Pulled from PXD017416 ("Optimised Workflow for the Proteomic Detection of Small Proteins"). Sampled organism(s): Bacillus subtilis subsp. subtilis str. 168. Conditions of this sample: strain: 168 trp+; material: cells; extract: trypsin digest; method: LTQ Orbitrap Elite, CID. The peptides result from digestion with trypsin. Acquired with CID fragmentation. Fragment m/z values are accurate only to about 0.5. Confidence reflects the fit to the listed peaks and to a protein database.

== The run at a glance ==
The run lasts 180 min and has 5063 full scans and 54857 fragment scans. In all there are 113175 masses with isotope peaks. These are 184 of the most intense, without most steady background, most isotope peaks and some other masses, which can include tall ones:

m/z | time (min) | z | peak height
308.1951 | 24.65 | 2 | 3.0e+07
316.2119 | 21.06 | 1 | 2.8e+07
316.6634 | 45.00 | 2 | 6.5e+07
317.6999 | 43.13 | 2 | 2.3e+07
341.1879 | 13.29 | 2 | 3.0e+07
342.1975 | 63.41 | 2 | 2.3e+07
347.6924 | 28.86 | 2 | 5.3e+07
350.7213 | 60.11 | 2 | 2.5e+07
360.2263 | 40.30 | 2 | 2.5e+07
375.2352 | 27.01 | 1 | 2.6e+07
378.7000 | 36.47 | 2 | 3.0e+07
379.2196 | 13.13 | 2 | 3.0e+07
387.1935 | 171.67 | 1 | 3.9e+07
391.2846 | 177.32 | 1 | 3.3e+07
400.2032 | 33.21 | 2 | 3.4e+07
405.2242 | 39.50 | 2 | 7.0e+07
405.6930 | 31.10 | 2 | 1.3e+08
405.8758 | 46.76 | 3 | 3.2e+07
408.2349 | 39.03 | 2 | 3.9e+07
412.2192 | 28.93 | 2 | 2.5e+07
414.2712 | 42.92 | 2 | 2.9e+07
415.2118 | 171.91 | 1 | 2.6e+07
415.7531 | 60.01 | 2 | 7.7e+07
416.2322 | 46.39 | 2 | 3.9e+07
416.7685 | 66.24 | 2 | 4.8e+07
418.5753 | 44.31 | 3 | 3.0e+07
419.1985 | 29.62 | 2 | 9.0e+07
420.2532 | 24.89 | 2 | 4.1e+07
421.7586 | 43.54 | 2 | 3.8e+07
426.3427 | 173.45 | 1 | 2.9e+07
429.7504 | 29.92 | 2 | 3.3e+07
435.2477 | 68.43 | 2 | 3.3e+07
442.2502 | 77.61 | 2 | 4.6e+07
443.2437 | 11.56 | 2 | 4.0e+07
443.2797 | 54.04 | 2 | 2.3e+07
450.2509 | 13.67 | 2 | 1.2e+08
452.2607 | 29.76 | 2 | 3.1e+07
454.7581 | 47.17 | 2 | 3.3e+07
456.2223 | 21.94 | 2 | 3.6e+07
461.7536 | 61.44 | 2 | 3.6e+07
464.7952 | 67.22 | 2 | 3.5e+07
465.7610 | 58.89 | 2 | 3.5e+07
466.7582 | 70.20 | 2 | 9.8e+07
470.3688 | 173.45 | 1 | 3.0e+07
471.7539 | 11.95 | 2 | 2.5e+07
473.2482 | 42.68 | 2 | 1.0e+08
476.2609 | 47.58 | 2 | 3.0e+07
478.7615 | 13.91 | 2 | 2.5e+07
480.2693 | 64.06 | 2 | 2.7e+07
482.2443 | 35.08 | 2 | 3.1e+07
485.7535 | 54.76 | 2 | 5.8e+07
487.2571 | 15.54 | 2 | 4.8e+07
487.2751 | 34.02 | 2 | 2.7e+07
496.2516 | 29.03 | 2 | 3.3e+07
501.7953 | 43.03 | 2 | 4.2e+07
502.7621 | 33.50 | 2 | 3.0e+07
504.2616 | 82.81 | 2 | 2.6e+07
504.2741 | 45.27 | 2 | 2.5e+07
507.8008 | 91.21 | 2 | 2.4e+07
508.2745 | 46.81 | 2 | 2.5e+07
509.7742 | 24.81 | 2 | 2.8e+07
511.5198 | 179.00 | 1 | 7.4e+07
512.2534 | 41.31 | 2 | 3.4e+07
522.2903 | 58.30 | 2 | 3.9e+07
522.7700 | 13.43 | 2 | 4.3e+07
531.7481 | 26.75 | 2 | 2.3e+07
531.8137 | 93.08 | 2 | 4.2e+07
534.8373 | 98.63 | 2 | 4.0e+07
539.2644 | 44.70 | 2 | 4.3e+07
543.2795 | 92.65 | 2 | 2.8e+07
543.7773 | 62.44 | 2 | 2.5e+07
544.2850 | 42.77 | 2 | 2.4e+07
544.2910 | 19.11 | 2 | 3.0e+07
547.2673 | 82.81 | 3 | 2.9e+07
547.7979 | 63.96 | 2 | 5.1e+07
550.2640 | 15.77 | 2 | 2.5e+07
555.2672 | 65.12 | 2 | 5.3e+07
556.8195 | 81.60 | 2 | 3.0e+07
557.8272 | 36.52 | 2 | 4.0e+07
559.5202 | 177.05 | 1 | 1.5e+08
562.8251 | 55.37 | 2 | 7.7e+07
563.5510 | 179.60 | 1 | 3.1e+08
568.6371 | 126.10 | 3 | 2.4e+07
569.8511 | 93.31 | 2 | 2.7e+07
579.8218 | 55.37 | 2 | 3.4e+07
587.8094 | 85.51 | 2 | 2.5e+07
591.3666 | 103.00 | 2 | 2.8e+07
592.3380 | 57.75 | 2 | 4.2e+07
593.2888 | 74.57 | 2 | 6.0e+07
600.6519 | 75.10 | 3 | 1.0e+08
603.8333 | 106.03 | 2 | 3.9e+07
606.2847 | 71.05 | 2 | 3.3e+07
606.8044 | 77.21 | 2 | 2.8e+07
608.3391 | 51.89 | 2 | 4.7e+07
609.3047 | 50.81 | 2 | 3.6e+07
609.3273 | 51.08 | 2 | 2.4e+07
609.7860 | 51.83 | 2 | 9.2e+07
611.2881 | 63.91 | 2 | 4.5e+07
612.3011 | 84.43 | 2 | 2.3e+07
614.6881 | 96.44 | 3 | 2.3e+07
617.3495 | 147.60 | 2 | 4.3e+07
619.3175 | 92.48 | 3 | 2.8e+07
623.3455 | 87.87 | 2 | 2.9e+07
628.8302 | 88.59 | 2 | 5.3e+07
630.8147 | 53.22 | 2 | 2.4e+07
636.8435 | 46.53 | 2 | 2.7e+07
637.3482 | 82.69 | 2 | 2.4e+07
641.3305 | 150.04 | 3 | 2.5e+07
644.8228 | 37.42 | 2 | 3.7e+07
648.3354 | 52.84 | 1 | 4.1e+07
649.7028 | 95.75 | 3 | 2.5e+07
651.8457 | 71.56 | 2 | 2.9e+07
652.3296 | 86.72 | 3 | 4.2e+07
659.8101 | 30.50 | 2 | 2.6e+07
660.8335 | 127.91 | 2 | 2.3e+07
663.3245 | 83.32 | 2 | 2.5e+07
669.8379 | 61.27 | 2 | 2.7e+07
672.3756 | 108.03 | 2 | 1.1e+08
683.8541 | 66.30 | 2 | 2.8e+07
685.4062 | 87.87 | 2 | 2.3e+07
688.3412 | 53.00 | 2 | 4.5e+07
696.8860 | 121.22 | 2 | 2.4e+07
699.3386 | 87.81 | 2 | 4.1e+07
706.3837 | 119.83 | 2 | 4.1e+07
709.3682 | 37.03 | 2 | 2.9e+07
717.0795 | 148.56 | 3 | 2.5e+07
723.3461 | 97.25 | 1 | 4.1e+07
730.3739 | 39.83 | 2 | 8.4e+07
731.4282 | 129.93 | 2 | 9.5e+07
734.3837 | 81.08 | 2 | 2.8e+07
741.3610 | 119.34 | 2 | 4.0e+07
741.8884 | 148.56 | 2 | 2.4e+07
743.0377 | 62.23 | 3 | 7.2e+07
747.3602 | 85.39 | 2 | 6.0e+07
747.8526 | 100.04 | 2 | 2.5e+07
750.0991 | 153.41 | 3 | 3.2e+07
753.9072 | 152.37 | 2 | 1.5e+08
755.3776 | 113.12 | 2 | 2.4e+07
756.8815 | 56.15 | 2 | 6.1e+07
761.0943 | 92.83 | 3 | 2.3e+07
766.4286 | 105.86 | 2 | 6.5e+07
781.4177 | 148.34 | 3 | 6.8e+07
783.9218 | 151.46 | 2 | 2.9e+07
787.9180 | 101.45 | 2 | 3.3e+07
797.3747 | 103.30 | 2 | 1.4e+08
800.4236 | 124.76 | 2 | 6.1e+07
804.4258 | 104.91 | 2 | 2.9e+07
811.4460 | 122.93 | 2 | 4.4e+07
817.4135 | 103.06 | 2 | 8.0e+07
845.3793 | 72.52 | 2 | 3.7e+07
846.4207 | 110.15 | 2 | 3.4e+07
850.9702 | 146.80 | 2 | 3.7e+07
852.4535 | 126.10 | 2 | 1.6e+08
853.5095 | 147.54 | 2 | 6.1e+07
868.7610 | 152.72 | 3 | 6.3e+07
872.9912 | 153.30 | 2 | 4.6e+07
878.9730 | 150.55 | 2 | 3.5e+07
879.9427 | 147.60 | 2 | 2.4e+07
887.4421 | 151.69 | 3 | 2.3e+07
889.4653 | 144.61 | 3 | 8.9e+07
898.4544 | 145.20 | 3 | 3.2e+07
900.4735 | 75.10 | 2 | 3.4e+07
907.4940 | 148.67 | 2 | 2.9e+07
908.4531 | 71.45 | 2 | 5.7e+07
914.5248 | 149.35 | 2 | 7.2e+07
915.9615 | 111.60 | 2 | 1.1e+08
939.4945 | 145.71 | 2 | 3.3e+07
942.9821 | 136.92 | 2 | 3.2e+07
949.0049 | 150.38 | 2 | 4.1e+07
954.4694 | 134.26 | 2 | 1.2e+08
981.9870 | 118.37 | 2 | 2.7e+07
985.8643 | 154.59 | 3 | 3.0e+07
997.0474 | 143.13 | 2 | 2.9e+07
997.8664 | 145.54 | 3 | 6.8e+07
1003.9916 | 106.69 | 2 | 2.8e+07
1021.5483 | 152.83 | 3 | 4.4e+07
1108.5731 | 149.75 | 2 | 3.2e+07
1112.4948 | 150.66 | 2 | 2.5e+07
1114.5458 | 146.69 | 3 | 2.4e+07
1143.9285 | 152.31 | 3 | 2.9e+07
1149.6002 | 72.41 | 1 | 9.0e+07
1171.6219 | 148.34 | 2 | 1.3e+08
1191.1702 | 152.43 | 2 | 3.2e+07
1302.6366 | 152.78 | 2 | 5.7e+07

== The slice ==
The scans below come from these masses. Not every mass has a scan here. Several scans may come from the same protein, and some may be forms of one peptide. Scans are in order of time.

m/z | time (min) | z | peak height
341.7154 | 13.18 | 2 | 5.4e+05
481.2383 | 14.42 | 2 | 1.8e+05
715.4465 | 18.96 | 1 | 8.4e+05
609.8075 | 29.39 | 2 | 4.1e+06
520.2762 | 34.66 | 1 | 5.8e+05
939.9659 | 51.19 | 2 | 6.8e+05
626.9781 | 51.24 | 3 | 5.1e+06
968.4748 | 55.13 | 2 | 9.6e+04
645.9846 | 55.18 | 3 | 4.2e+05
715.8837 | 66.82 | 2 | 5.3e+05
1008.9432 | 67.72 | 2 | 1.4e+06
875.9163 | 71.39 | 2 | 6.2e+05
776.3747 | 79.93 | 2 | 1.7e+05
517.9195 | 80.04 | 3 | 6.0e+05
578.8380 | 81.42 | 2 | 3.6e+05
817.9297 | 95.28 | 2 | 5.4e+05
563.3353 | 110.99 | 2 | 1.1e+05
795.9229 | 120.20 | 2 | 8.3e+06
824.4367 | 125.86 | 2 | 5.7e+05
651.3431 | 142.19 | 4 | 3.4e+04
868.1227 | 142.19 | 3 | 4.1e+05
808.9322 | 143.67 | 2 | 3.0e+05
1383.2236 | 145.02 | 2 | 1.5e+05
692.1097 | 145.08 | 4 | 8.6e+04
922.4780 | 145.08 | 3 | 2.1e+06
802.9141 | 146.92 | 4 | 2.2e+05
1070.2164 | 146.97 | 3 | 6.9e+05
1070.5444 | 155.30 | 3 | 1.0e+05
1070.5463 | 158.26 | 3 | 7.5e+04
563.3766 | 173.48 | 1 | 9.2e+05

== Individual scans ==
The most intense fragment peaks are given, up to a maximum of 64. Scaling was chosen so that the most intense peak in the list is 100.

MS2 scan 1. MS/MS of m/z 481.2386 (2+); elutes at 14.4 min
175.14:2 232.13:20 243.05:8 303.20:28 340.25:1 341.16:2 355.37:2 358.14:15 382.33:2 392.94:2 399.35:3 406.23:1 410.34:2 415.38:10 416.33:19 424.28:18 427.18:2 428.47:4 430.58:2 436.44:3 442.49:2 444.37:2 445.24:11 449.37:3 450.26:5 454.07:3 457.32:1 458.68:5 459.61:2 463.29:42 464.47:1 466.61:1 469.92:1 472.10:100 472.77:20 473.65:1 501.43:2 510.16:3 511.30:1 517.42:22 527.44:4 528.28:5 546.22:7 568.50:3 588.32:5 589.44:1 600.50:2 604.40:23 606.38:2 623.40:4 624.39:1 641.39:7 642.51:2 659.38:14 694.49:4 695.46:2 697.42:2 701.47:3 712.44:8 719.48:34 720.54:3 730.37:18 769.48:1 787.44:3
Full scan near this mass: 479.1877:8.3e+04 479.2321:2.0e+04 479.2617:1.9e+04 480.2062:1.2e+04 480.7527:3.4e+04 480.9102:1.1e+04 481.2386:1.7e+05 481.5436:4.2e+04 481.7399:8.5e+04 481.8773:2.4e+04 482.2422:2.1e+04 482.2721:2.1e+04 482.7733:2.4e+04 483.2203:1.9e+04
Putative IDs:
1) GGQDSTLAGR (confidence 0.99)
Fragment ions: [(232.13, "y2"), (243.05, "b3"), (303.20, "y3"), (341.16, "b4-NH3"), (358.14, "b4"), (399.35, "y4-NH3"), (415.38, "y8-H2O^2"), (416.33, "y4"), (424.28, "y8^2"), (445.24, "b5"), (472.10, "parent-H2O^2"), (517.42, "y5"), (528.28, "b6-H2O"), (546.22, "b6"), (604.40, "y6"), (641.39, "b7-H2O"), (642.51, "b7-H2O 13C"), (659.38, "b7"), (701.47, "y7-H2O"), (712.44, "b8-H2O"), (719.48, "y7"), (720.54, "y7 13C"), (730.37, "b8"), (787.44, "b9")]

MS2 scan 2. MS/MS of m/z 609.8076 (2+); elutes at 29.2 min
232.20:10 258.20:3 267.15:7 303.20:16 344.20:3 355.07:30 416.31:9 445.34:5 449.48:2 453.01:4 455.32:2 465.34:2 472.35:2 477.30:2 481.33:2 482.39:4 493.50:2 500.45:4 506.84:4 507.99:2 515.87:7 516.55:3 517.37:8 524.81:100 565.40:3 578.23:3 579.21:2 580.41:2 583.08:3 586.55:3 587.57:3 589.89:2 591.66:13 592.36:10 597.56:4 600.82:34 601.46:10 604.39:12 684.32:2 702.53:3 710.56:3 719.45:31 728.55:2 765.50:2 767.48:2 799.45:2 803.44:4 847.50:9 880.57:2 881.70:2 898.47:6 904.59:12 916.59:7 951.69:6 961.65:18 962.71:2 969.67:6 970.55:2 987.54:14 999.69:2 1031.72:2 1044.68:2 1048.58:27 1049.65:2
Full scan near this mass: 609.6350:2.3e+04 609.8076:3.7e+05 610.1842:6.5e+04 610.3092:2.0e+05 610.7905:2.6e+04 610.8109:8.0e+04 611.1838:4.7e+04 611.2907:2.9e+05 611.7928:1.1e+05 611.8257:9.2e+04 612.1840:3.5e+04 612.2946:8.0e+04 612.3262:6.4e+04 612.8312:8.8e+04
Compared with scan 1, this peptide measures about 257.14 Da heavier. Shared peaks include scan 1's y2, y3, y4, y5, y6 and y7. Moved by the same mass: that scan's b6 to 803.44 (b9 here), b7 to 916.59 (b10 here), b8 to 987.54 (b11 here).
Putative IDs:
1) GISGGQDSTLAGR (confidence 0.99)
Fragment ions: [(232.20, "y2"), (258.20, "b3"), (303.20, "y3"), (344.20, "a5"), (416.31, "y4"), (481.33, "y10^2"), (482.39, "b6-H2O"), (517.37, "y5"), (524.81, "y11^2"), (600.82, "parent-H2O^2"), (604.39, "y6"), (684.32, "b8-H2O"), (719.45, "y7"), (803.44, "b9"), (847.50, "y8"), (898.47, "b10-H2O"), (904.59, "y9"), (916.59, "b10"), (961.65, "y10"), (962.71, "y10 13C"), (969.67, "b11-H2O"), (987.54, "b11"), (1048.58, "y11"), (1049.65, "y11 13C")]

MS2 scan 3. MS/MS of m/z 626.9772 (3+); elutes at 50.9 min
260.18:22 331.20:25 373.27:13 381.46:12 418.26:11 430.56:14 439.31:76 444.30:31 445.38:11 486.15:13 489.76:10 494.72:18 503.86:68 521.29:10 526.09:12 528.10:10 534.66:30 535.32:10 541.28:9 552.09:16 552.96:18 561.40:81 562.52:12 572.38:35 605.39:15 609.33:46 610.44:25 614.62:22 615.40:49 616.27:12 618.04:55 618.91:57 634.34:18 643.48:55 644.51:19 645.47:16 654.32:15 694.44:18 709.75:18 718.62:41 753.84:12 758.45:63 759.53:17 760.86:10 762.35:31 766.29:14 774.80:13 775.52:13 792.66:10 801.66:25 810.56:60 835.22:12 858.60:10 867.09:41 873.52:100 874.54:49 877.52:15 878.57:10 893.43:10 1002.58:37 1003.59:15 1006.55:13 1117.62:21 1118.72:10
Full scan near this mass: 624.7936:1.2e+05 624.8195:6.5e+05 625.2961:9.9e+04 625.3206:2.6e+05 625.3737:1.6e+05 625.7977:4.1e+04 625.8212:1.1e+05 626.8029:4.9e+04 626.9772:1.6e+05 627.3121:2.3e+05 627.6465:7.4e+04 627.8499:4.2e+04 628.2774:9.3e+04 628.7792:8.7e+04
Putative IDs:
1) LPHGTQQDEDDAQLALK (confidence 0.99)
Fragment ions: [(260.18, "y2"), (331.20, "y3"), (439.31, "b8^2"), (444.30, "y4"), (445.38, "y4 13C"), (494.72, "b9-H2O^2"), (503.86, "b9^2"), (561.40, "b10^2"), (572.38, "y5"), (618.91, "b11^2"), (634.34, "b6"), (643.48, "y6"), (644.51, "y6 13C"), (654.32, "b12^2"), (718.62, "b13^2"), (758.45, "y7"), (759.53, "y7 13C"), (762.35, "b7"), (774.80, "b14^2"), (810.56, "b15^2"), (835.22, "y15^2"), (867.09, "b16^2"), (873.52, "y8"), (874.54, "y8 13C"), (877.52, "b8"), (878.57, "b8 13C"), (1002.58, "y9"), (1003.59, "y9 13C"), (1006.55, "b9"), (1117.62, "y10"), (1118.72, "y10 13C")]

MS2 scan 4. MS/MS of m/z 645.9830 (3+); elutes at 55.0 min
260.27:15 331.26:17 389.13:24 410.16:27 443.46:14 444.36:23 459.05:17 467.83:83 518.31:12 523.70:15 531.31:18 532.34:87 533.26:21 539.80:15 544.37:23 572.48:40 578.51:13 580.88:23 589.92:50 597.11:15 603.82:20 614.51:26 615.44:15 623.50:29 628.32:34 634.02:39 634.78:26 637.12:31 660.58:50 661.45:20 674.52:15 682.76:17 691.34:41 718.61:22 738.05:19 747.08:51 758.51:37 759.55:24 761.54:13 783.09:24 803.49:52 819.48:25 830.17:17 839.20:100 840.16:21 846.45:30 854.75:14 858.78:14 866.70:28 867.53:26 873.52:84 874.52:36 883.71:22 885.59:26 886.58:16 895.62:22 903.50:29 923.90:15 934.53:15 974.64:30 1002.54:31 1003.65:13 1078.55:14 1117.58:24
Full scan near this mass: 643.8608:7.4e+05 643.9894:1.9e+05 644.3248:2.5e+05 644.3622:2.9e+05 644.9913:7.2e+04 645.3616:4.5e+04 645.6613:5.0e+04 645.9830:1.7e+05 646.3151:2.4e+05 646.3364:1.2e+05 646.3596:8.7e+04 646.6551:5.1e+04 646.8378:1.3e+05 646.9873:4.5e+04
Against scan 3, the neutral mass is about 57.02 Da heavier. Shared peaks include that scan's y2, y3, y4, y5, y7, y8, y9 and y10. Moved by the same mass, divided by the ion's charge: scan 3's b6 to 691.34, b7 to 819.48, b8 to 934.53, b8^2 to 467.83, b9^2 to 532.34.
Putative IDs:
1) [+57.0215]-LPHGTQQDEDDAQLALK (confidence 0.55)
2) LPH[+57.0215]GTQQDEDDAQLALK (confidence 0.20)
Fragment ions for the leading candidate: [(260.27, "y2"), (331.26, "y3"), (444.36, "y4"), (467.83, "b8^2"), (532.34, "b9^2"), (572.48, "y5"), (580.88, "b10-H2O^2"), (589.92, "b10^2"), (623.50, "y11^2"), (682.76, "b12^2"), (691.34, "b6"), (738.05, "y13^2 or b13-H2O^2"), (747.08, "b13^2"), (758.51, "y7"), (803.49, "b14^2"), (819.48, "b7"), (839.20, "b15^2"), (873.52, "y8"), (874.52, "y8 13C"), (883.71, "y16^2"), (895.62, "b16^2"), (934.53, "b8"), (1002.54, "y9"), (1003.65, "y9 13C"), (1117.58, "y10")]

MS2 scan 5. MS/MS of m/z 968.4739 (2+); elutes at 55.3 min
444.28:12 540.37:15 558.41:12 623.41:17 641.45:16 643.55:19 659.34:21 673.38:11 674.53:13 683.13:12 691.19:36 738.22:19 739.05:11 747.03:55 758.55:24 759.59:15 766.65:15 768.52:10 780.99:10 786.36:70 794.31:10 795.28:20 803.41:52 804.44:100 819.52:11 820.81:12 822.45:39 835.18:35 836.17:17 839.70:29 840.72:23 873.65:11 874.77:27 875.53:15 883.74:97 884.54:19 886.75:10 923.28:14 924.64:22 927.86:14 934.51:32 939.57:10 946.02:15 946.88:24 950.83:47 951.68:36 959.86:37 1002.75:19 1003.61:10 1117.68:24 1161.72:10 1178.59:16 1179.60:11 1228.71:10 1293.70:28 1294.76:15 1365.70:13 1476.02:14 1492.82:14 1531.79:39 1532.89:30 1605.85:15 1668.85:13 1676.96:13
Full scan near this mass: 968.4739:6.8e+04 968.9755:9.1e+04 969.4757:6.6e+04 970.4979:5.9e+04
Relative to scan 3, this peptide measures about 57.02 Da heavier. Shared peaks include that scan's y6, y7, y8, y9, y10 and y15^2. Moved by the same mass, divided by the ion's charge: that scan's b7 to 819.52, b8 to 934.51, b12^2 to 683.13, b13^2 to 747.03, b14^2 to 803.41.
Putative IDs:
1) [+57.0215]-LPHGTQQDEDDAQLALK (confidence 0.85)
Fragment ions: [(444.28, "b4-H2O or y4"), (623.41, "y11^2"), (643.55, "y6"), (673.38, "b6-H2O"), (683.13, "b12^2"), (747.03, "b13^2"), (758.55, "y7"), (766.65, "y14^2"), (803.41, "b14^2"), (819.52, "b7"), (835.18, "y15^2"), (873.65, "y8"), (883.74, "y16^2"), (934.51, "b8"), (959.86, "parent-H2O^2"), (1002.75, "y9"), (1003.61, "y9 13C"), (1117.68, "y10"), (1178.59, "b10"), (1179.60, "b10 13C"), (1228.71, "y11-NH3"), (1293.70, "b11"), (1294.76, "b11 13C"), (1492.82, "b13"), (1531.79, "y14"), (1532.89, "y14 13C"), (1605.85, "b14"), (1668.85, "y15"), (1676.96, "b15")]

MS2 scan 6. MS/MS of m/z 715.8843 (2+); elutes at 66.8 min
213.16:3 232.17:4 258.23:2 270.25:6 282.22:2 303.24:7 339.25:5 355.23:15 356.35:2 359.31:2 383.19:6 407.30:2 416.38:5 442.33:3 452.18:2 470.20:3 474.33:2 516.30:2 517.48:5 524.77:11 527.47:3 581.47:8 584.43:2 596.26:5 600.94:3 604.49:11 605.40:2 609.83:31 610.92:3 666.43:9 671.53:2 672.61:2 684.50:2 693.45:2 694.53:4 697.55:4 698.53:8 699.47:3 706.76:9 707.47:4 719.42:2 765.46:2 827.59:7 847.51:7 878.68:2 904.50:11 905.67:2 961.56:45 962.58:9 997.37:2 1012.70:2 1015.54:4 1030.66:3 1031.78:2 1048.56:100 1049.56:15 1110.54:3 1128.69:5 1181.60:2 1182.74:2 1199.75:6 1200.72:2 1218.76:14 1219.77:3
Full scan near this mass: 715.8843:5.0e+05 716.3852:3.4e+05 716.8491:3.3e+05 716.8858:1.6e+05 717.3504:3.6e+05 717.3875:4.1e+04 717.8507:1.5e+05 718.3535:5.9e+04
Against scan 2, this peptide measures about 212.15 Da heavier. Recurring here: that scan's y4, y5, y6, y8, y9, y10, y11 and y11^2. Moved by the same mass: scan 2's b9 to 1015.54 (b11 here), b10 to 1128.69 (b12 here), b11 to 1199.75 (b13 here).
Putative IDs:
1) VLGISGGQDSTLAGR (confidence 0.99)
Fragment ions: [(213.16, "b2"), (232.17, "y2"), (270.25, "b3"), (303.24, "y3"), (355.23, "a4"), (416.38, "y4"), (442.33, "a5"), (517.48, "y5"), (524.77, "y11^2"), (527.47, "b6"), (581.47, "y12^2"), (584.43, "b7"), (604.49, "y6"), (605.40, "y6 13C"), (609.83, "y13^2"), (666.43, "y14^2"), (684.50, "a8"), (694.53, "b8-H2O"), (706.76, "parent-H2O^2"), (827.59, "b9"), (847.51, "y8"), (904.50, "y9"), (905.67, "y9 13C"), (961.56, "y10"), (962.58, "y10 13C"), (1015.54, "b11"), (1030.66, "y11-H2O"), (1048.56, "y11"), (1049.56, "y11 13C"), (1128.69, "b12"), (1199.75, "b13"), (1218.76, "y13"), (1219.77, "y13 13C")]

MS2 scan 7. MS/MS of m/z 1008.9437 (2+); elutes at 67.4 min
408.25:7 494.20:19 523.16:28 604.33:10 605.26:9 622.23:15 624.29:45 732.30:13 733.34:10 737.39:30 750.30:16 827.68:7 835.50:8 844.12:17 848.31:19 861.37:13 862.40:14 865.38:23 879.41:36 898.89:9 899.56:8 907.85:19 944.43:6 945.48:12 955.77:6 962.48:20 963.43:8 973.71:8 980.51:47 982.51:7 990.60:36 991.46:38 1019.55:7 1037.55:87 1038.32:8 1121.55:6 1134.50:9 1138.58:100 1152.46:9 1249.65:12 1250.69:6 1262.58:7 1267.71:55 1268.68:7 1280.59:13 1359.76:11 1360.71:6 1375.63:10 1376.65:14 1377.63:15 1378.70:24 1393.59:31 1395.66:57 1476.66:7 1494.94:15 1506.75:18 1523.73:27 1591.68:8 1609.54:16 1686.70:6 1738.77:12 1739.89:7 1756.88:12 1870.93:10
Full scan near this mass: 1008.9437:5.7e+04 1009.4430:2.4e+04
Putative IDs:
1) SDQYQQETGDQLTDFNK (confidence 0.99)
Fragment ions: [(408.25, "y3"), (494.20, "b4"), (523.16, "y4"), (604.33, "b5-H2O"), (622.23, "b5"), (624.29, "y5"), (732.30, "b6-H2O"), (737.39, "y6"), (750.30, "b6"), (844.12, "y14^2"), (861.37, "b7-H2O"), (862.40, "b7-NH3"), (865.38, "y7"), (879.41, "b7"), (898.89, "y15-H2O^2"), (907.85, "y15^2"), (962.48, "y8-H2O or b8-H2O"), (980.51, "y8"), (1037.55, "y9"), (1121.55, "y10-NH3"), (1134.50, "b10-H2O"), (1138.58, "y10"), (1152.46, "b10"), (1249.65, "y11-H2O"), (1250.69, "y11-H2O 13C"), (1262.58, "b11-H2O"), (1267.71, "y11"), (1268.68, "y11 13C"), (1280.59, "b11"), (1375.63, "b12-H2O"), (1376.65, "b12-NH3"), (1377.63, "y12-H2O"), (1378.70, "y12-NH3"), (1393.59, "b12"), (1395.66, "y12"), (1476.66, "b13-H2O"), (1506.75, "y13-NH3"), (1523.73, "y13"), (1591.68, "b14-H2O"), (1609.54, "b14"), (1686.70, "y14"), (1738.77, "b15-H2O"), (1739.89, "b15-H2O 13C"), (1756.88, "b15"), (1870.93, "b16")]

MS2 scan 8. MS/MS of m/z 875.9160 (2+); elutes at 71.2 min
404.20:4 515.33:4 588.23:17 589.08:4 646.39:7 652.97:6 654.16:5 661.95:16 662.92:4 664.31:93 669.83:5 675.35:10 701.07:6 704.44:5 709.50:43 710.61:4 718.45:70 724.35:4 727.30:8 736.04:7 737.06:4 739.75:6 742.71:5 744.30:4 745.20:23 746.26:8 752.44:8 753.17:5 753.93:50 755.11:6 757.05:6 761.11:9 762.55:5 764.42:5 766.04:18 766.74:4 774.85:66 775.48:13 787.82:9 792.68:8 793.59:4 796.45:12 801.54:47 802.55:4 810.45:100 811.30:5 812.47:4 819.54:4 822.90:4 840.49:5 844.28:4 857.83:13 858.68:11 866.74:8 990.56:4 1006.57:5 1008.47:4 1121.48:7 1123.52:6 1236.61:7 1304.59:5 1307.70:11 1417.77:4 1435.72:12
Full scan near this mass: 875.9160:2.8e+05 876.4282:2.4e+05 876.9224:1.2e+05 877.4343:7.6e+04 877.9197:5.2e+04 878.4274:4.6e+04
Compared with scan 3, this peptide measures about 128.09 Da lighter. The peaks in common include scan 3's b7, b9, b13^2 and b14^2. Shifted by that mass: scan 3's y6 to 515.33 (y5 here).
Putative IDs:
1) LPHGTQQDEDDAQLAL (confidence 0.99)
Fragment ions: [(515.33, "y5"), (718.45, "b13^2"), (727.30, "y7-H2O"), (745.20, "y7 or b7-NH3"), (762.55, "b7"), (774.85, "b14^2"), (810.45, "b15^2 or y15-H2O^2"), (819.54, "y15^2"), (1006.57, "b9"), (1121.48, "b10"), (1236.61, "b11"), (1307.70, "b12"), (1417.77, "b13-H2O"), (1435.72, "b13")]

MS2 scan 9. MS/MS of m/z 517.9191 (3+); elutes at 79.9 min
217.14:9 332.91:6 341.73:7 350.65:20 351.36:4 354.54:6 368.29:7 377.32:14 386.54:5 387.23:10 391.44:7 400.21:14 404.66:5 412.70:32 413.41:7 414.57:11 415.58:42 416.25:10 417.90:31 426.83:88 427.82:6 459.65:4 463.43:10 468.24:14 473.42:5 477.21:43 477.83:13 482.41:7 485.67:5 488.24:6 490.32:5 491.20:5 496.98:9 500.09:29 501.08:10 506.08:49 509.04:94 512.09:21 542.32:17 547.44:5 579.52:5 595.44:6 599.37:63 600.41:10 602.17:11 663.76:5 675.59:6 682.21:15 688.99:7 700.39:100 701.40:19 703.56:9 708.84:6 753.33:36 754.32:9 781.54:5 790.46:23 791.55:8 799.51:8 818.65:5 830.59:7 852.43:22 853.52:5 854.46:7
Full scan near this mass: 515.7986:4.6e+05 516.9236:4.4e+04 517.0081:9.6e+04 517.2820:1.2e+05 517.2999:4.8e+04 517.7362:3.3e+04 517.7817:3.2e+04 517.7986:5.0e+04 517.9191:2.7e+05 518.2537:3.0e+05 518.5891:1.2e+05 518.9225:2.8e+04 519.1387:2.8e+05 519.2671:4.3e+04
Putative IDs:
1) GTDHAAEAVTGFFTK (confidence 0.99)
Fragment ions: [(377.32, "b8^2"), (400.21, "y7^2"), (417.90, "b9-H2O^2"), (426.83, "b9^2"), (468.24, "b10-H2O^2"), (477.21, "b10^2"), (496.98, "b11-H2O^2"), (506.08, "b11^2"), (512.09, "parent-H2O^3"), (542.32, "y4"), (579.52, "b12^2"), (599.37, "y5"), (600.41, "y5 13C"), (682.21, "b7"), (700.39, "y6"), (701.40, "y6 13C"), (703.56, "b14^2"), (753.33, "b8"), (754.32, "b8 13C"), (799.51, "y7"), (852.43, "b9")]

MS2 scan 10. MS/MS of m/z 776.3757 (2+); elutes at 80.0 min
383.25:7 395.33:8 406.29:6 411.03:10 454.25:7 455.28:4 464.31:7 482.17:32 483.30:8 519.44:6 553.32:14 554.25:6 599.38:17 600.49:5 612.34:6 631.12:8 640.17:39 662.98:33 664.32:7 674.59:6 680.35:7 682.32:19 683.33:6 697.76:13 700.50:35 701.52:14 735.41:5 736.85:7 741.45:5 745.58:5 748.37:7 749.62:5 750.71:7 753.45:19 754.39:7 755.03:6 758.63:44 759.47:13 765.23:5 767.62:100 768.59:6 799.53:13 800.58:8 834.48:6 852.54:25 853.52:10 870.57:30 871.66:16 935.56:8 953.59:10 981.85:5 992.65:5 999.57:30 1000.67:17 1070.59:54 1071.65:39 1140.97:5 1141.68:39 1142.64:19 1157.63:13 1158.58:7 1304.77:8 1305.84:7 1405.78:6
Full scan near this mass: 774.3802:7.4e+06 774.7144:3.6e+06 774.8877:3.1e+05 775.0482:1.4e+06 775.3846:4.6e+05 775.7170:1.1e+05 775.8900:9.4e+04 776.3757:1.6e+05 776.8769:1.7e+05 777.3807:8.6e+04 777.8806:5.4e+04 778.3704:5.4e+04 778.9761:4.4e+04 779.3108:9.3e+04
Same neutral mass as scan 9, in a different charge state and at about the same time. The peaks in common include that scan's b7, b8, y5, y6 and y7.
Putative IDs:
1) GTDHAAEAVTGFFTK (confidence 0.99)
Fragment ions: [(383.25, "a4"), (395.33, "y3"), (454.25, "a5"), (464.31, "b5-H2O"), (482.17, "b5"), (483.30, "b5 13C"), (553.32, "b6"), (554.25, "b6 13C"), (599.38, "y5"), (600.49, "y5 13C"), (631.12, "y12-H2O^2"), (640.17, "y12^2"), (664.32, "b7-H2O"), (682.32, "b7"), (697.76, "y13^2"), (700.50, "y6"), (701.52, "y6 13C"), (735.41, "b8-H2O"), (753.45, "b8"), (754.39, "b8 13C"), (767.62, "parent-H2O^2"), (799.53, "y7"), (800.58, "y7 13C"), (834.48, "b9-H2O"), (852.54, "b9 or y8-H2O"), (870.57, "y8"), (871.66, "y8 13C"), (935.56, "b10-H2O"), (953.59, "b10"), (992.65, "b11-H2O"), (999.57, "y9"), (1000.67, "y9 13C"), (1070.59, "y10"), (1071.65, "y10 13C"), (1141.68, "y11"), (1142.64, "y11 13C"), (1157.63, "b12"), (1158.58, "b12 13C"), (1304.77, "b13"), (1305.84, "b13 13C"), (1405.78, "b14")]

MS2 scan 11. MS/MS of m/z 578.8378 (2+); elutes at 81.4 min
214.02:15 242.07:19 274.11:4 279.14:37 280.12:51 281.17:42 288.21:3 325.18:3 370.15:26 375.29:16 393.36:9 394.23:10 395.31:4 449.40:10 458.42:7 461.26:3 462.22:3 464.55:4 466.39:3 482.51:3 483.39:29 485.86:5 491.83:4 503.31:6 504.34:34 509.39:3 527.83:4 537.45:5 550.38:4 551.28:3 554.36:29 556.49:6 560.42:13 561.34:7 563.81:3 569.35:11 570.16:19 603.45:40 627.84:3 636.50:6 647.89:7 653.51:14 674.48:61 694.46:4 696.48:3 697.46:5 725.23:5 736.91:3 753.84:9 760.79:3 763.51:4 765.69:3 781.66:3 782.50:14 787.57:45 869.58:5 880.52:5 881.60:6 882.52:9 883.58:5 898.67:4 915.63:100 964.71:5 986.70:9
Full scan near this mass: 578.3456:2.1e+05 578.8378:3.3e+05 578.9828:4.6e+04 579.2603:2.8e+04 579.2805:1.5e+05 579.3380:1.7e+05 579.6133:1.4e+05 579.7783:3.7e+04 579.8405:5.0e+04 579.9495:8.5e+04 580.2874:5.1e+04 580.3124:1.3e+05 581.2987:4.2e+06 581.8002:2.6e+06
Putative IDs:
1) [+57.0215]-LAQLAVESIR (confidence 0.75)
Fragment ions: [(288.21, "y2"), (375.29, "y3"), (394.23, "y7^2"), (449.40, "y8-H2O^2"), (458.42, "y8^2"), (466.39, "b4-NH3"), (483.39, "b4"), (504.34, "y4"), (537.45, "b5-NH3"), (554.36, "b5"), (570.16, "parent-H2O^2"), (603.45, "y5"), (636.50, "b6-NH3"), (653.51, "b6"), (674.48, "y6"), (782.50, "b7"), (787.57, "y7"), (869.58, "b8"), (898.67, "y8-NH3"), (915.63, "y8"), (964.71, "b9-H2O"), (986.70, "y9")]

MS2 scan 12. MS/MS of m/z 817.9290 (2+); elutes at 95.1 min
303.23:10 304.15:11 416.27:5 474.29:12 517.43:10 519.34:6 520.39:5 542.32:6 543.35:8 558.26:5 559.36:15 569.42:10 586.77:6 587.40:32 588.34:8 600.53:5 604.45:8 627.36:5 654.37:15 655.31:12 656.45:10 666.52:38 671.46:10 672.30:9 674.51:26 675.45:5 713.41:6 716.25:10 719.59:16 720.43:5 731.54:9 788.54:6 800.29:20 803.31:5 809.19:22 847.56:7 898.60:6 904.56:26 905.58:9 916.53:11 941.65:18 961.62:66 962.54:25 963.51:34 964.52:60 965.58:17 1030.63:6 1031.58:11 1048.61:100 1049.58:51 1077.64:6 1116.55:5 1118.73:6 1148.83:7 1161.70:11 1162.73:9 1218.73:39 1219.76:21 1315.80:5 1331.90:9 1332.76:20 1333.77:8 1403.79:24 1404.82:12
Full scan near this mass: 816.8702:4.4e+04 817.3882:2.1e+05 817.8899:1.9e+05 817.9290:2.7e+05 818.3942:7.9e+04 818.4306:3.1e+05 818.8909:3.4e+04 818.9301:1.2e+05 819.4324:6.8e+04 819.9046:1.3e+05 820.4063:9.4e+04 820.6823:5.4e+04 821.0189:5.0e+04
Relative to scan 6, this peptide measures about 204.09 Da heavier. Recurring here: that scan's y5, y6, y8, y9, y10, y11, y13 and y14^2. Moved by the same mass: scan 6's b3 to 474.29 (b5 here), b6 to 731.54 (b8 here), b7 to 788.54 (b9 here), b9 to 1031.58 (b11 here), b12 to 1332.76 (b14 here).
Putative IDs:
1) GFVLGISGGQDSTLAGR (confidence 0.99)
Fragment ions: [(303.23, "y3"), (304.15, "b3"), (416.27, "y4"), (474.29, "b5"), (517.43, "y5"), (569.42, "b6-H2O"), (587.40, "b6"), (588.34, "b6 13C"), (604.45, "y6"), (666.52, "y14^2"), (674.51, "b7"), (675.45, "b7 13C"), (713.41, "b8-H2O"), (716.25, "y15^2"), (719.59, "y7"), (720.43, "y7 13C"), (731.54, "b8"), (788.54, "b9"), (809.19, "parent-H2O^2"), (847.56, "y8"), (898.60, "b10-H2O"), (904.56, "y9"), (905.58, "y9 13C"), (916.53, "b10"), (961.62, "y10"), (962.54, "y10 13C"), (1030.63, "y11-H2O"), (1031.58, "b11"), (1048.61, "y11"), (1049.58, "y11 13C"), (1118.73, "b12"), (1161.70, "y12"), (1162.73, "y12 13C"), (1218.73, "y13"), (1315.80, "b14-NH3"), (1331.90, "y14"), (1332.76, "b14"), (1333.77, "b14 13C"), (1403.79, "b15"), (1404.82, "b15 13C")]

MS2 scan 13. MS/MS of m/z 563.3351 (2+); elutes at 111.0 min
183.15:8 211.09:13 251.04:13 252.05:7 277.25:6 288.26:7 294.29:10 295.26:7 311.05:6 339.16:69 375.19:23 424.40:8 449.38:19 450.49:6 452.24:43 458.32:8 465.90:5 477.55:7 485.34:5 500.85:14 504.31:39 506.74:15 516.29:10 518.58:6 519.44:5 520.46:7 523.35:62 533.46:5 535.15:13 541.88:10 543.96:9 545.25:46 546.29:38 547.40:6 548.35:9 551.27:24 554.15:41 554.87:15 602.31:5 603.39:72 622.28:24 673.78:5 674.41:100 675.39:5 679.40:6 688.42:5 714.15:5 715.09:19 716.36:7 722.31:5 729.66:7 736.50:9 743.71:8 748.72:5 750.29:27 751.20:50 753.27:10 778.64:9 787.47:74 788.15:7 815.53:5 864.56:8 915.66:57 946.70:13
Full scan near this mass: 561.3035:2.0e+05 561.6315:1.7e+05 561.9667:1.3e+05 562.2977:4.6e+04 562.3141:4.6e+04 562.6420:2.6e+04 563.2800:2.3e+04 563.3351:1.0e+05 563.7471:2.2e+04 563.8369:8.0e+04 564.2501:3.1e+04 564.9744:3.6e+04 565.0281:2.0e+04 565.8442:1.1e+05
Putative IDs:
1) [+26.0157]-LAQLAVESIR (confidence 0.85)
Fragment ions: [(183.15, "a2"), (211.09, "b2"), (288.26, "y2"), (339.16, "b3"), (375.19, "y3"), (449.38, "y8-H2O^2"), (452.24, "b4"), (458.32, "y8^2"), (504.31, "y4"), (523.35, "b5"), (554.15, "parent-H2O^2"), (603.39, "y5"), (622.28, "b6"), (674.41, "y6"), (675.39, "y6 13C"), (787.47, "y7"), (915.66, "y8")]

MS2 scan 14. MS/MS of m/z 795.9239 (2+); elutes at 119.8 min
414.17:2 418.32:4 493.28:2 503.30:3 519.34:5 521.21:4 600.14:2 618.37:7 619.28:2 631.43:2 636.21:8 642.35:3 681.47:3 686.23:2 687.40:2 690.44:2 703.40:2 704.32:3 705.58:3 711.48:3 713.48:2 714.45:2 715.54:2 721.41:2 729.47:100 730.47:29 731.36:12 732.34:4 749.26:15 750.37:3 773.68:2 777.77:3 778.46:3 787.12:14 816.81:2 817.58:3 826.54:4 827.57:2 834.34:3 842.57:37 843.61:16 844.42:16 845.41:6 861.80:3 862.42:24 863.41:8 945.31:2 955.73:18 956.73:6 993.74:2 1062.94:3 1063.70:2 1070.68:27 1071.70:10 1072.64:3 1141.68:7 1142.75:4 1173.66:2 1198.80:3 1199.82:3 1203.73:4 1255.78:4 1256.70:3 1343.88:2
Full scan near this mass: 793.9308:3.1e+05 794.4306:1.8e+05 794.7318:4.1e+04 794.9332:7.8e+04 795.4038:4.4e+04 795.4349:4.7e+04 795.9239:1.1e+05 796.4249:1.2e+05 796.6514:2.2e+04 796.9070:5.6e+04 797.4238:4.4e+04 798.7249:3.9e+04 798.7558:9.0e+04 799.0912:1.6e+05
Putative IDs:
1) YGDGGADLLPLTGLTK (confidence 0.99)
Fragment ions: [(418.32, "y4"), (493.28, "a6"), (503.30, "b6-H2O"), (519.34, "y5"), (521.21, "b6"), (618.37, "b7-H2O"), (619.28, "b7-H2O 13C"), (636.21, "b7"), (711.48, "y7-H2O"), (714.45, "y15^2"), (729.47, "y7"), (730.47, "y7 13C"), (749.26, "b8"), (750.37, "b8 13C"), (787.12, "parent-H2O^2"), (842.57, "y8"), (843.61, "y8 13C"), (844.42, "b9-H2O"), (845.41, "b9-H2O 13C"), (862.42, "b9"), (863.41, "b9 13C"), (955.73, "y9"), (956.73, "y9 13C"), (1070.68, "y10"), (1071.70, "y10 13C"), (1141.68, "y11"), (1142.75, "y11 13C"), (1173.66, "b12"), (1198.80, "y12"), (1255.78, "y13"), (1256.70, "y13 13C")]

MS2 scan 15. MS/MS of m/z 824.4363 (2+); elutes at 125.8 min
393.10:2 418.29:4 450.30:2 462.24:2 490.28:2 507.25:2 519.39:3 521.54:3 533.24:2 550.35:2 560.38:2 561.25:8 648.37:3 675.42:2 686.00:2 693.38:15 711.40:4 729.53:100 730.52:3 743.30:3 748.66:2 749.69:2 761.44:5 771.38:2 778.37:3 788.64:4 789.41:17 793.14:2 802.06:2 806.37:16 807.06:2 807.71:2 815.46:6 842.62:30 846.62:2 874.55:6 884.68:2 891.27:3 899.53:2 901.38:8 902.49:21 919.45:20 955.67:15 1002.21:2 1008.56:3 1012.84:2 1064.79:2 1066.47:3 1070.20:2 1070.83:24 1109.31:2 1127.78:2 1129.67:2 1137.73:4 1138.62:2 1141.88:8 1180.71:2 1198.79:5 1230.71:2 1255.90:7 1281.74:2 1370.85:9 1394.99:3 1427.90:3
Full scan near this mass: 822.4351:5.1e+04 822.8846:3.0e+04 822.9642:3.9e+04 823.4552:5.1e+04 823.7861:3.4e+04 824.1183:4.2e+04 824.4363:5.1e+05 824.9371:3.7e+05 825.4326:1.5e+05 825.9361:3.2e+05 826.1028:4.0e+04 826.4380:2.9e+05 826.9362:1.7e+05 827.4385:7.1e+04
Against scan 14, the neutral mass is about 57.02 Da heavier. Shared peaks include scan 14's y5, y7, y8, y9, y10, y11, y12 and y13. Shifted by that mass: scan 14's b7 to 693.38, b8 to 806.37, b9 to 919.45, b12 to 1230.71.
Putative IDs:
1) [+57.0215]-YGDGGADLLPLTGLTK (confidence 0.60)
Fragment ions: [(418.29, "y4"), (450.30, "b4"), (507.25, "b5"), (519.39, "y5"), (561.25, "b6-NH3"), (675.42, "b7-H2O"), (693.38, "b7"), (729.53, "y7"), (730.52, "y7 13C"), (778.37, "a8"), (789.41, "b8-NH3"), (806.37, "b8"), (815.46, "parent-H2O^2"), (842.62, "y8"), (902.49, "b9-NH3"), (919.45, "b9"), (955.67, "y9"), (1070.83, "y10"), (1129.67, "b11"), (1141.88, "y11"), (1180.71, "y12-H2O"), (1198.79, "y12"), (1230.71, "b12"), (1255.90, "y13"), (1370.85, "y14"), (1427.90, "y15")]

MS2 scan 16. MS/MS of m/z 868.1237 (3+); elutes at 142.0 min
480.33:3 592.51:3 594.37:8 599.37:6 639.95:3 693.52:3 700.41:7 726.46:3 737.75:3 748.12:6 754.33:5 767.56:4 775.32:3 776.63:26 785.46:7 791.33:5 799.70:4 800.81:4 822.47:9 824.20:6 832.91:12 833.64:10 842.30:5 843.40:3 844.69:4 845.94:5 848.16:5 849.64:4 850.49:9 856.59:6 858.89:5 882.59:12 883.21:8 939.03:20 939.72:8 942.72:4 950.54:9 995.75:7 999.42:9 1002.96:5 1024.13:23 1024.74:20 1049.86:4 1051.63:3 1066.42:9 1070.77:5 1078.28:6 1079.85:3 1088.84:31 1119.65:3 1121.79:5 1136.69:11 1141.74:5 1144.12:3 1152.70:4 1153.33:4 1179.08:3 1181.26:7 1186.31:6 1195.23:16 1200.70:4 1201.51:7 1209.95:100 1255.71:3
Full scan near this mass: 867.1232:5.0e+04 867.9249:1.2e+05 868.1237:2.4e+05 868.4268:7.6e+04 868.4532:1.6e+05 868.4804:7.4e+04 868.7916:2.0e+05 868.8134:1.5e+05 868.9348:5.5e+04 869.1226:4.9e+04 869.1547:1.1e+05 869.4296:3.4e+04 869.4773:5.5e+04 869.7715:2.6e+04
Against scan 10, this peptide measures about 1050.61 Da heavier. Shared peaks include that scan's y5, y6, y9 and y11.
Putative IDs:
1) AIGGQEGLLVLGTDHAAEAVTGFFTK (confidence 0.99)
Fragment ions: [(599.37, "y5"), (700.41, "y6"), (726.46, "b8"), (748.12, "y14^2"), (776.63, "y15^2"), (822.47, "b9-NH3"), (832.91, "y16^2"), (882.59, "y17^2"), (939.03, "y18^2"), (995.75, "y19^2"), (999.42, "y9"), (1024.13, "y20^2"), (1051.63, "b11"), (1088.84, "y21^2"), (1141.74, "y11"), (1152.70, "y22^2"), (1181.26, "y23^2"), (1209.95, "y24^2")]

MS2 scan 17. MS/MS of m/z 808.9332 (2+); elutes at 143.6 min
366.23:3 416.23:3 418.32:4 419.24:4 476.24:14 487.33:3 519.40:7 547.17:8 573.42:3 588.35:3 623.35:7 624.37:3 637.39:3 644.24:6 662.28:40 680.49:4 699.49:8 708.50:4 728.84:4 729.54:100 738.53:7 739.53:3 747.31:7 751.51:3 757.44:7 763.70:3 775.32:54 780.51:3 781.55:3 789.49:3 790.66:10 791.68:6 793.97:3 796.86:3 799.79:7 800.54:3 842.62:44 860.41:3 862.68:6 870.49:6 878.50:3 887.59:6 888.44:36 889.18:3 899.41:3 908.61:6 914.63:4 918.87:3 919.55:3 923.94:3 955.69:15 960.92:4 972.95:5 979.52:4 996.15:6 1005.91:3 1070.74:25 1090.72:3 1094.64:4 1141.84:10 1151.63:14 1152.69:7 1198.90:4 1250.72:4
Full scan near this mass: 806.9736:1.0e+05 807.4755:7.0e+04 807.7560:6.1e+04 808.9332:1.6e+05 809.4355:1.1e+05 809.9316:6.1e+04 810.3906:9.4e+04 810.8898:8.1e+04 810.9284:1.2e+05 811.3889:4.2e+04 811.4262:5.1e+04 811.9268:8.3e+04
Relative to scan 14, this peptide measures about 26.02 Da heavier. Recurring here: that scan's y4, y5, y7, y8, y9, y10 and y11. Moved by the same mass: scan 14's b6 to 547.17, b7 to 662.28, b8 to 775.32, b9 to 888.44.
Putative IDs:
1) [+26.0157]-YGDGGADLLPLTGLTK (confidence 0.90)
Fragment ions: [(418.32, "y4"), (419.24, "b4"), (476.24, "b5"), (519.40, "y5"), (547.17, "b6"), (644.24, "b7-H2O"), (662.28, "b7"), (729.54, "y7"), (757.44, "b8-H2O"), (775.32, "b8"), (842.62, "y8"), (870.49, "b9-H2O"), (888.44, "b9"), (955.69, "y9"), (1070.74, "y10"), (1141.84, "y11")]

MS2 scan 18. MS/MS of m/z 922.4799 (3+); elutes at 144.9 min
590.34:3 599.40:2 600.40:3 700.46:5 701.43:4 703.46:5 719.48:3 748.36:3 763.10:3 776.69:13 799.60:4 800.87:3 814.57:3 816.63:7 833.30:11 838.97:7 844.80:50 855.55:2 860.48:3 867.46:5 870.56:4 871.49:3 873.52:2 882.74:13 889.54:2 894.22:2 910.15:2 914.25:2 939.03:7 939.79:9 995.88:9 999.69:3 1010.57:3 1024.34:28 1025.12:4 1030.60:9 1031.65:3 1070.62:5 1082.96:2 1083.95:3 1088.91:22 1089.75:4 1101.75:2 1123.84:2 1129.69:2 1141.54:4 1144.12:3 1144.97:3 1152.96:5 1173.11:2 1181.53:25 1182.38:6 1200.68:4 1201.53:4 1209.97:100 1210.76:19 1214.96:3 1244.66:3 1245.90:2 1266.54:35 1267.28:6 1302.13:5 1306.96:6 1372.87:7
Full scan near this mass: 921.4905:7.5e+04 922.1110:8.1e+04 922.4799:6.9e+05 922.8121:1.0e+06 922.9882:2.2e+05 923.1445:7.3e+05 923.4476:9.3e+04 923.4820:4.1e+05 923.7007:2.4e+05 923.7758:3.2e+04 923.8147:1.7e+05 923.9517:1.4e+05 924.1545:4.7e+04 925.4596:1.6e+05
Compared with scan 16, this peptide measures about 163.07 Da heavier. Recurring here: that scan's y15^2, y16^2, y17^2, y19^2, y20^2, y21^2, y23^2 and y24^2. Moved by the same mass: that scan's b8 to 889.54 (b9 here).
Putative IDs:
1) YAIGGQEGLLVLGTDHAAEAVTGFFTK (confidence 0.99)
Fragment ions: [(590.34, "b6"), (599.40, "y5"), (700.46, "y6"), (719.48, "b7"), (776.69, "y15^2"), (799.60, "y7"), (833.30, "y16^2"), (844.80, "y25^3"), (870.56, "y8"), (882.74, "y17^2"), (889.54, "b9"), (995.88, "y19^2"), (999.69, "y9"), (1024.34, "y20^2"), (1070.62, "y10"), (1088.91, "y21^2"), (1101.75, "b11"), (1141.54, "y11"), (1181.53, "y23^2"), (1209.97, "y24^2"), (1266.54, "y25^2"), (1372.87, "b14")]

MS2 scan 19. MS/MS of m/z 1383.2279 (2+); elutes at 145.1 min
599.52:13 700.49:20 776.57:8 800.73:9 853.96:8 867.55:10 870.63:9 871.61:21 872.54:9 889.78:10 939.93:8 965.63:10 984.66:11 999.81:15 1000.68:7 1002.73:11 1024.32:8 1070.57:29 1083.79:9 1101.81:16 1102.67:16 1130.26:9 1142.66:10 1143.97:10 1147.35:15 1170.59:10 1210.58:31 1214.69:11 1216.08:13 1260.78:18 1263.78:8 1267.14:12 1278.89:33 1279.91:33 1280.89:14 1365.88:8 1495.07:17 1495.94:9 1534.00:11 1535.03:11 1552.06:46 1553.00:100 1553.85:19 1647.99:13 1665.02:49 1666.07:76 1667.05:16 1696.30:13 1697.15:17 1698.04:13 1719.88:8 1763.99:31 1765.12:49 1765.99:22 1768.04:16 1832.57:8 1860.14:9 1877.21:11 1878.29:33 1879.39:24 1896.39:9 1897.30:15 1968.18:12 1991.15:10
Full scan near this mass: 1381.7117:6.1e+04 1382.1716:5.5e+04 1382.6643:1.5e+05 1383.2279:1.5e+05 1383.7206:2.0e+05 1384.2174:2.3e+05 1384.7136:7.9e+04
The same neutral mass as scan 18, at another charge and at about the same time. Recurring here: that scan's b9, b11, y5, y6, y8, y9, y10 and y20^2.
Putative IDs:
1) YAIGGQEGLLVLGTDHAAEAVTGFFTK (confidence 0.90)
Fragment ions: [(599.52, "y5"), (700.49, "y6"), (776.57, "b8"), (870.63, "y8"), (871.61, "b9-H2O"), (889.78, "b9"), (984.66, "b10-H2O"), (999.81, "y9"), (1000.68, "y9 13C"), (1002.73, "b10"), (1024.32, "y20^2"), (1070.57, "y10"), (1083.79, "b11-H2O"), (1101.81, "b11"), (1214.69, "b12"), (1260.78, "y12-H2O"), (1278.89, "y12"), (1279.91, "y12 13C"), (1495.07, "y14"), (1495.94, "y14 13C"), (1534.00, "y15-H2O"), (1535.03, "y15-H2O 13C"), (1552.06, "y15"), (1647.99, "y16-NH3"), (1665.02, "y16"), (1763.99, "y17"), (1860.14, "y18-NH3"), (1877.21, "y18")]

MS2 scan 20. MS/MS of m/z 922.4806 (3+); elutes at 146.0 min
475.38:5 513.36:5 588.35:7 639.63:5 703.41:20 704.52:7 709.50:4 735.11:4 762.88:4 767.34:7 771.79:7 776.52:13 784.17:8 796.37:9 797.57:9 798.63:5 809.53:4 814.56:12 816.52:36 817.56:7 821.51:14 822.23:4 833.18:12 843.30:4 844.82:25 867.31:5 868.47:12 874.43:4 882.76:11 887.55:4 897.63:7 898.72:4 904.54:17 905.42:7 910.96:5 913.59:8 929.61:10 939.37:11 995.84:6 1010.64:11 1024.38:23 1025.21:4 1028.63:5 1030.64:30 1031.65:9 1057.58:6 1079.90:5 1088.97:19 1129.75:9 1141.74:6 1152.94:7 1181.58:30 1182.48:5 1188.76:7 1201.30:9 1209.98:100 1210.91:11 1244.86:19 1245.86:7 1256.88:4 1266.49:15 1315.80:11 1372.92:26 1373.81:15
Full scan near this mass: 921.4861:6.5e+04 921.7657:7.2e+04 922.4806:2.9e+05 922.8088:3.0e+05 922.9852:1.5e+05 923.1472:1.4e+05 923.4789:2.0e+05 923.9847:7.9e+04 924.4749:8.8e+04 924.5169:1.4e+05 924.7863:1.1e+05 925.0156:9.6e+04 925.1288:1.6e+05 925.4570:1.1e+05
Same precursor as scan 18. Shared peaks include that scan's y11, y16^2, y17^2, y21^2, y23^2, y24^2, y25^2 and y25^3.
Putative IDs:
1) YAIGGQEGLLVLGTDHAAEAVTGFFTK (confidence 0.90)
Fragment ions: [(776.52, "y15^2 or b8"), (833.18, "y16^2"), (844.82, "y25^3"), (868.47, "y26^3"), (882.76, "y17^2"), (939.37, "y18^2 or b19-H2O^2"), (1024.38, "y20^2 or b21-H2O^2"), (1088.97, "y21^2"), (1141.74, "y11"), (1181.58, "y23^2"), (1209.98, "y24^2"), (1266.49, "y25^2"), (1372.92, "b14"), (1373.81, "b14 13C")]

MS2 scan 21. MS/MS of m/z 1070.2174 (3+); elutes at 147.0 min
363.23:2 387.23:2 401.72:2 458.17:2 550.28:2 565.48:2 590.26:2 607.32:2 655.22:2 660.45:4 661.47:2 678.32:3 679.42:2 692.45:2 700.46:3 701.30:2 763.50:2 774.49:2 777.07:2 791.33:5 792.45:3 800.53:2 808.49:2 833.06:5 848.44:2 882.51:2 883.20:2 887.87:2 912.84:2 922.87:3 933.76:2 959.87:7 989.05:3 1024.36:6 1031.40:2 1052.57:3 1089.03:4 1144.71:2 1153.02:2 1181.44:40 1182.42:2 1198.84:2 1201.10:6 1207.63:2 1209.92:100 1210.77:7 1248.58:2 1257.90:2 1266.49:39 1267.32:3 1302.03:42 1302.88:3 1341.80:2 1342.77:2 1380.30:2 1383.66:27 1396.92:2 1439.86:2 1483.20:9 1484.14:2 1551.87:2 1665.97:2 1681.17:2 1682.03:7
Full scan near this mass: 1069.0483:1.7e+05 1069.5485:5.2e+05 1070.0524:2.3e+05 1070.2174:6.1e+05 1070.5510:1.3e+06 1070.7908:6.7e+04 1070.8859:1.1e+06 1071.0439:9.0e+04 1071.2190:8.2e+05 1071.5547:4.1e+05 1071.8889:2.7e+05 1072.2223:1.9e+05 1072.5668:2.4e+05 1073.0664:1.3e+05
Relative to scan 19, this peptide measures about 443.19 Da heavier. The peaks in common include that scan's y6, y15 and y20^2.
Putative IDs:
1) MIAQYAIGGQEGLLVLGTDHAAEAVTGFFTK (confidence 0.90)
Fragment ions: [(607.32, "b5"), (660.45, "b6-H2O"), (678.32, "b6"), (679.42, "b6 13C"), (700.46, "y6"), (791.33, "b7"), (792.45, "b7 13C"), (833.06, "y16^2"), (848.44, "b8"), (882.51, "y17^2"), (989.05, "y29^3"), (1024.36, "y20^2"), (1052.57, "y10-H2O"), (1181.44, "y23^2"), (1209.92, "y24^2"), (1266.49, "y25^2"), (1302.03, "y26^2"), (1383.66, "y27^2"), (1483.20, "y29^2"), (1551.87, "y15")]

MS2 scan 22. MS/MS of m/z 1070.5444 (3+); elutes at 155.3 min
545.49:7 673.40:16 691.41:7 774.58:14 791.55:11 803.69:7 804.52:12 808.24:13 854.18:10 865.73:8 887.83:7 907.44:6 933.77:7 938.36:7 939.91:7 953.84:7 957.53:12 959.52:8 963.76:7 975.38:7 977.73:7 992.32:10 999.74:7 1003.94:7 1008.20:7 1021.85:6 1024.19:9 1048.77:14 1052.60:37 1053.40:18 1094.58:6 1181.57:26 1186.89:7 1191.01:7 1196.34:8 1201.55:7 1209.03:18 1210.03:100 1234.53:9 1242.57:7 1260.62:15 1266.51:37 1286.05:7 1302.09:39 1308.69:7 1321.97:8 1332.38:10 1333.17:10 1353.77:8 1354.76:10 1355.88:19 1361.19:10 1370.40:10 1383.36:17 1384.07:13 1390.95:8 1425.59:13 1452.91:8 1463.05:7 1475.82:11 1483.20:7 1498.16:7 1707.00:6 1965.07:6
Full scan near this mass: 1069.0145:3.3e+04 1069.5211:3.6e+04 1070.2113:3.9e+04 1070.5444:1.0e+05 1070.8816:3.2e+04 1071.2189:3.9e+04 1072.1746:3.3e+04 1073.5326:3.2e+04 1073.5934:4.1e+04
Against scan 21, this peptide measures about 0.98 Da heavier. Shared peaks include that scan's b7, y20^2, y23^2, y24^2, y25^2, y26^2, y27^2 and y29^2.
Putative IDs:
1) MIAQYAIGGQ[+0.9840]EGLLVLGTDHAAEAVTGFFTK (confidence 0.60)
Fragment ions: [(791.55, "b7"), (957.53, "b19-H2O^2"), (999.74, "y9"), (1024.19, "y20^2"), (1052.60, "y10-H2O"), (1053.40, "y10-H2O 13C"), (1181.57, "y23^2"), (1210.03, "y24^2"), (1260.62, "y12-H2O"), (1266.51, "y25^2"), (1302.09, "y26^2"), (1384.07, "y27^2"), (1483.20, "y29^2")]

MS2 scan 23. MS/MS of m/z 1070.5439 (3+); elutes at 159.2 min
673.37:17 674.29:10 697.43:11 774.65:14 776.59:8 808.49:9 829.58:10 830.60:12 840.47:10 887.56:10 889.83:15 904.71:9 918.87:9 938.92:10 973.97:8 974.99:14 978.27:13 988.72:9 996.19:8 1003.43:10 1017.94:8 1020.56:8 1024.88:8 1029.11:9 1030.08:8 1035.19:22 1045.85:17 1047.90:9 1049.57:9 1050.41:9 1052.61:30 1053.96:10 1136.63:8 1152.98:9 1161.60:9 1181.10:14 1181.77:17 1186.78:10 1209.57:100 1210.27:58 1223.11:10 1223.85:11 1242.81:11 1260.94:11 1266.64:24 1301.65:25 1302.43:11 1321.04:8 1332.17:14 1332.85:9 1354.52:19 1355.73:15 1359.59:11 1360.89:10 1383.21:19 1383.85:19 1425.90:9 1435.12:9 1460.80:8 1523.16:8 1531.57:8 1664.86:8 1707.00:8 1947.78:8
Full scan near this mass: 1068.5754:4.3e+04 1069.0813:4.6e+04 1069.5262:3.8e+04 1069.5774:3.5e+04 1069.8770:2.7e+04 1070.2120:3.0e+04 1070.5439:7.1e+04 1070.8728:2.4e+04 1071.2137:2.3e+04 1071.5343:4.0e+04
Putative IDs:
1) MIAQ[+0.9840]YAIGGQEGLLVLGTDHAAEAVTGFFTK (confidence 0.35)
2) MIAQYAIGGQ[+0.9840]EGLLVLGTDHAAEAVTGFFTK (confidence 0.20)
3) MIAQYAIGGQEGLLVLGTDHAAEAVTGFFTK selected as M+1 (confidence 0.20)
Fragment ions for the leading candidate: [(697.43, "y13^2"), (776.59, "y15^2"), (938.92, "y18^2"), (1035.19, "b20^2"), (1052.61, "y10-H2O"), (1152.98, "y22^2"), (1161.60, "b23-H2O^2"), (1181.10, "y23^2"), (1209.57, "y24^2"), (1266.64, "y25^2"), (1301.65, "y26^2"), (1383.21, "y27^2"), (1664.86, "y16")]

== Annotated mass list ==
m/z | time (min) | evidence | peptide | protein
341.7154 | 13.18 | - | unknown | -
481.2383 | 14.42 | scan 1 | GGQDSTLAGR | nadE
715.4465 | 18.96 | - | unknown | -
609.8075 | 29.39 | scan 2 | GISGGQDSTLAGR | nadE
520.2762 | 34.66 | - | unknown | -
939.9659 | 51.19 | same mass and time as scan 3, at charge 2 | LPHGTQQDEDDAQLALK | nadE
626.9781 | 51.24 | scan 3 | LPHGTQQDEDDAQLALK | nadE
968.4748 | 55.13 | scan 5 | [+57.0215]-LPHGTQQDEDDAQLALK | nadE
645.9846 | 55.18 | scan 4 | [+57.0215]-LPHGTQQDEDDAQLALK (uncertain) | nadE, if the peptide is right
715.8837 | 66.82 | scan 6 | VLGISGGQDSTLAGR | nadE
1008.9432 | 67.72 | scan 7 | SDQYQQETGDQLTDFNK | nadE
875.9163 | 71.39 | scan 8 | LPHGTQQDEDDAQLAL | nadE
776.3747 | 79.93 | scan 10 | GTDHAAEAVTGFFTK | nadE
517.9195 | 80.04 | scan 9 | GTDHAAEAVTGFFTK | nadE
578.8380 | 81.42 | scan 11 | [+57.0215]-LAQLAVESIR (uncertain) | nadE, if the peptide is right
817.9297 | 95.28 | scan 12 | GFVLGISGGQDSTLAGR | nadE
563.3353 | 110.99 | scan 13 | [+26.0157]-LAQLAVESIR | nadE
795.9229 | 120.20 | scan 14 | YGDGGADLLPLTGLTK | nadE
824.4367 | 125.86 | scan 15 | [+57.0215]-YGDGGADLLPLTGLTK (uncertain) | nadE, if the peptide is right
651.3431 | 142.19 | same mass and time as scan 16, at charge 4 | AIGGQEGLLVLGTDHAAEAVTGFFTK | nadE
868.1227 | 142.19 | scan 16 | AIGGQEGLLVLGTDHAAEAVTGFFTK | nadE
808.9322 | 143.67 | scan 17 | [+26.0157]-YGDGGADLLPLTGLTK | nadE
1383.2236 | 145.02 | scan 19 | YAIGGQEGLLVLGTDHAAEAVTGFFTK | nadE
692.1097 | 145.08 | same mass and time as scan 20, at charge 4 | YAIGGQEGLLVLGTDHAAEAVTGFFTK | nadE
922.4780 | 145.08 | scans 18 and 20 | YAIGGQEGLLVLGTDHAAEAVTGFFTK | nadE
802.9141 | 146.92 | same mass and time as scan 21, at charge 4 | MIAQYAIGGQEGLLVLGTDHAAEAVTGFFTK | nadE
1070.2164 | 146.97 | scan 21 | MIAQYAIGGQEGLLVLGTDHAAEAVTGFFTK | nadE
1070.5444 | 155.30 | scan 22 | MIAQYAIGGQ[+0.9840]EGLLVLGTDHAAEAVTGFFTK (uncertain) | nadE, if the peptide is right
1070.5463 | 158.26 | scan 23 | MIAQ[+0.9840]YAIGGQEGLLVLGTDHAAEAVTGFFTK (only a guess) | nadE, if the peptide is right
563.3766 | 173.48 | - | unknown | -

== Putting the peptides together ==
- Scans 1, 2, 3, 5, 6, 7, 8, 9, 10, 12, 13, 14, 16, 17, 18, 19, 20 and 21: 13 peptides of NH(3)-dependent NAD(+) synthetase (nadE, P08164). These scans cover residues 41-67, 80-96, 116-132 and 141-187 of its 272 residues. Scans 4, 11, 15, 22 and 23 may belong here too.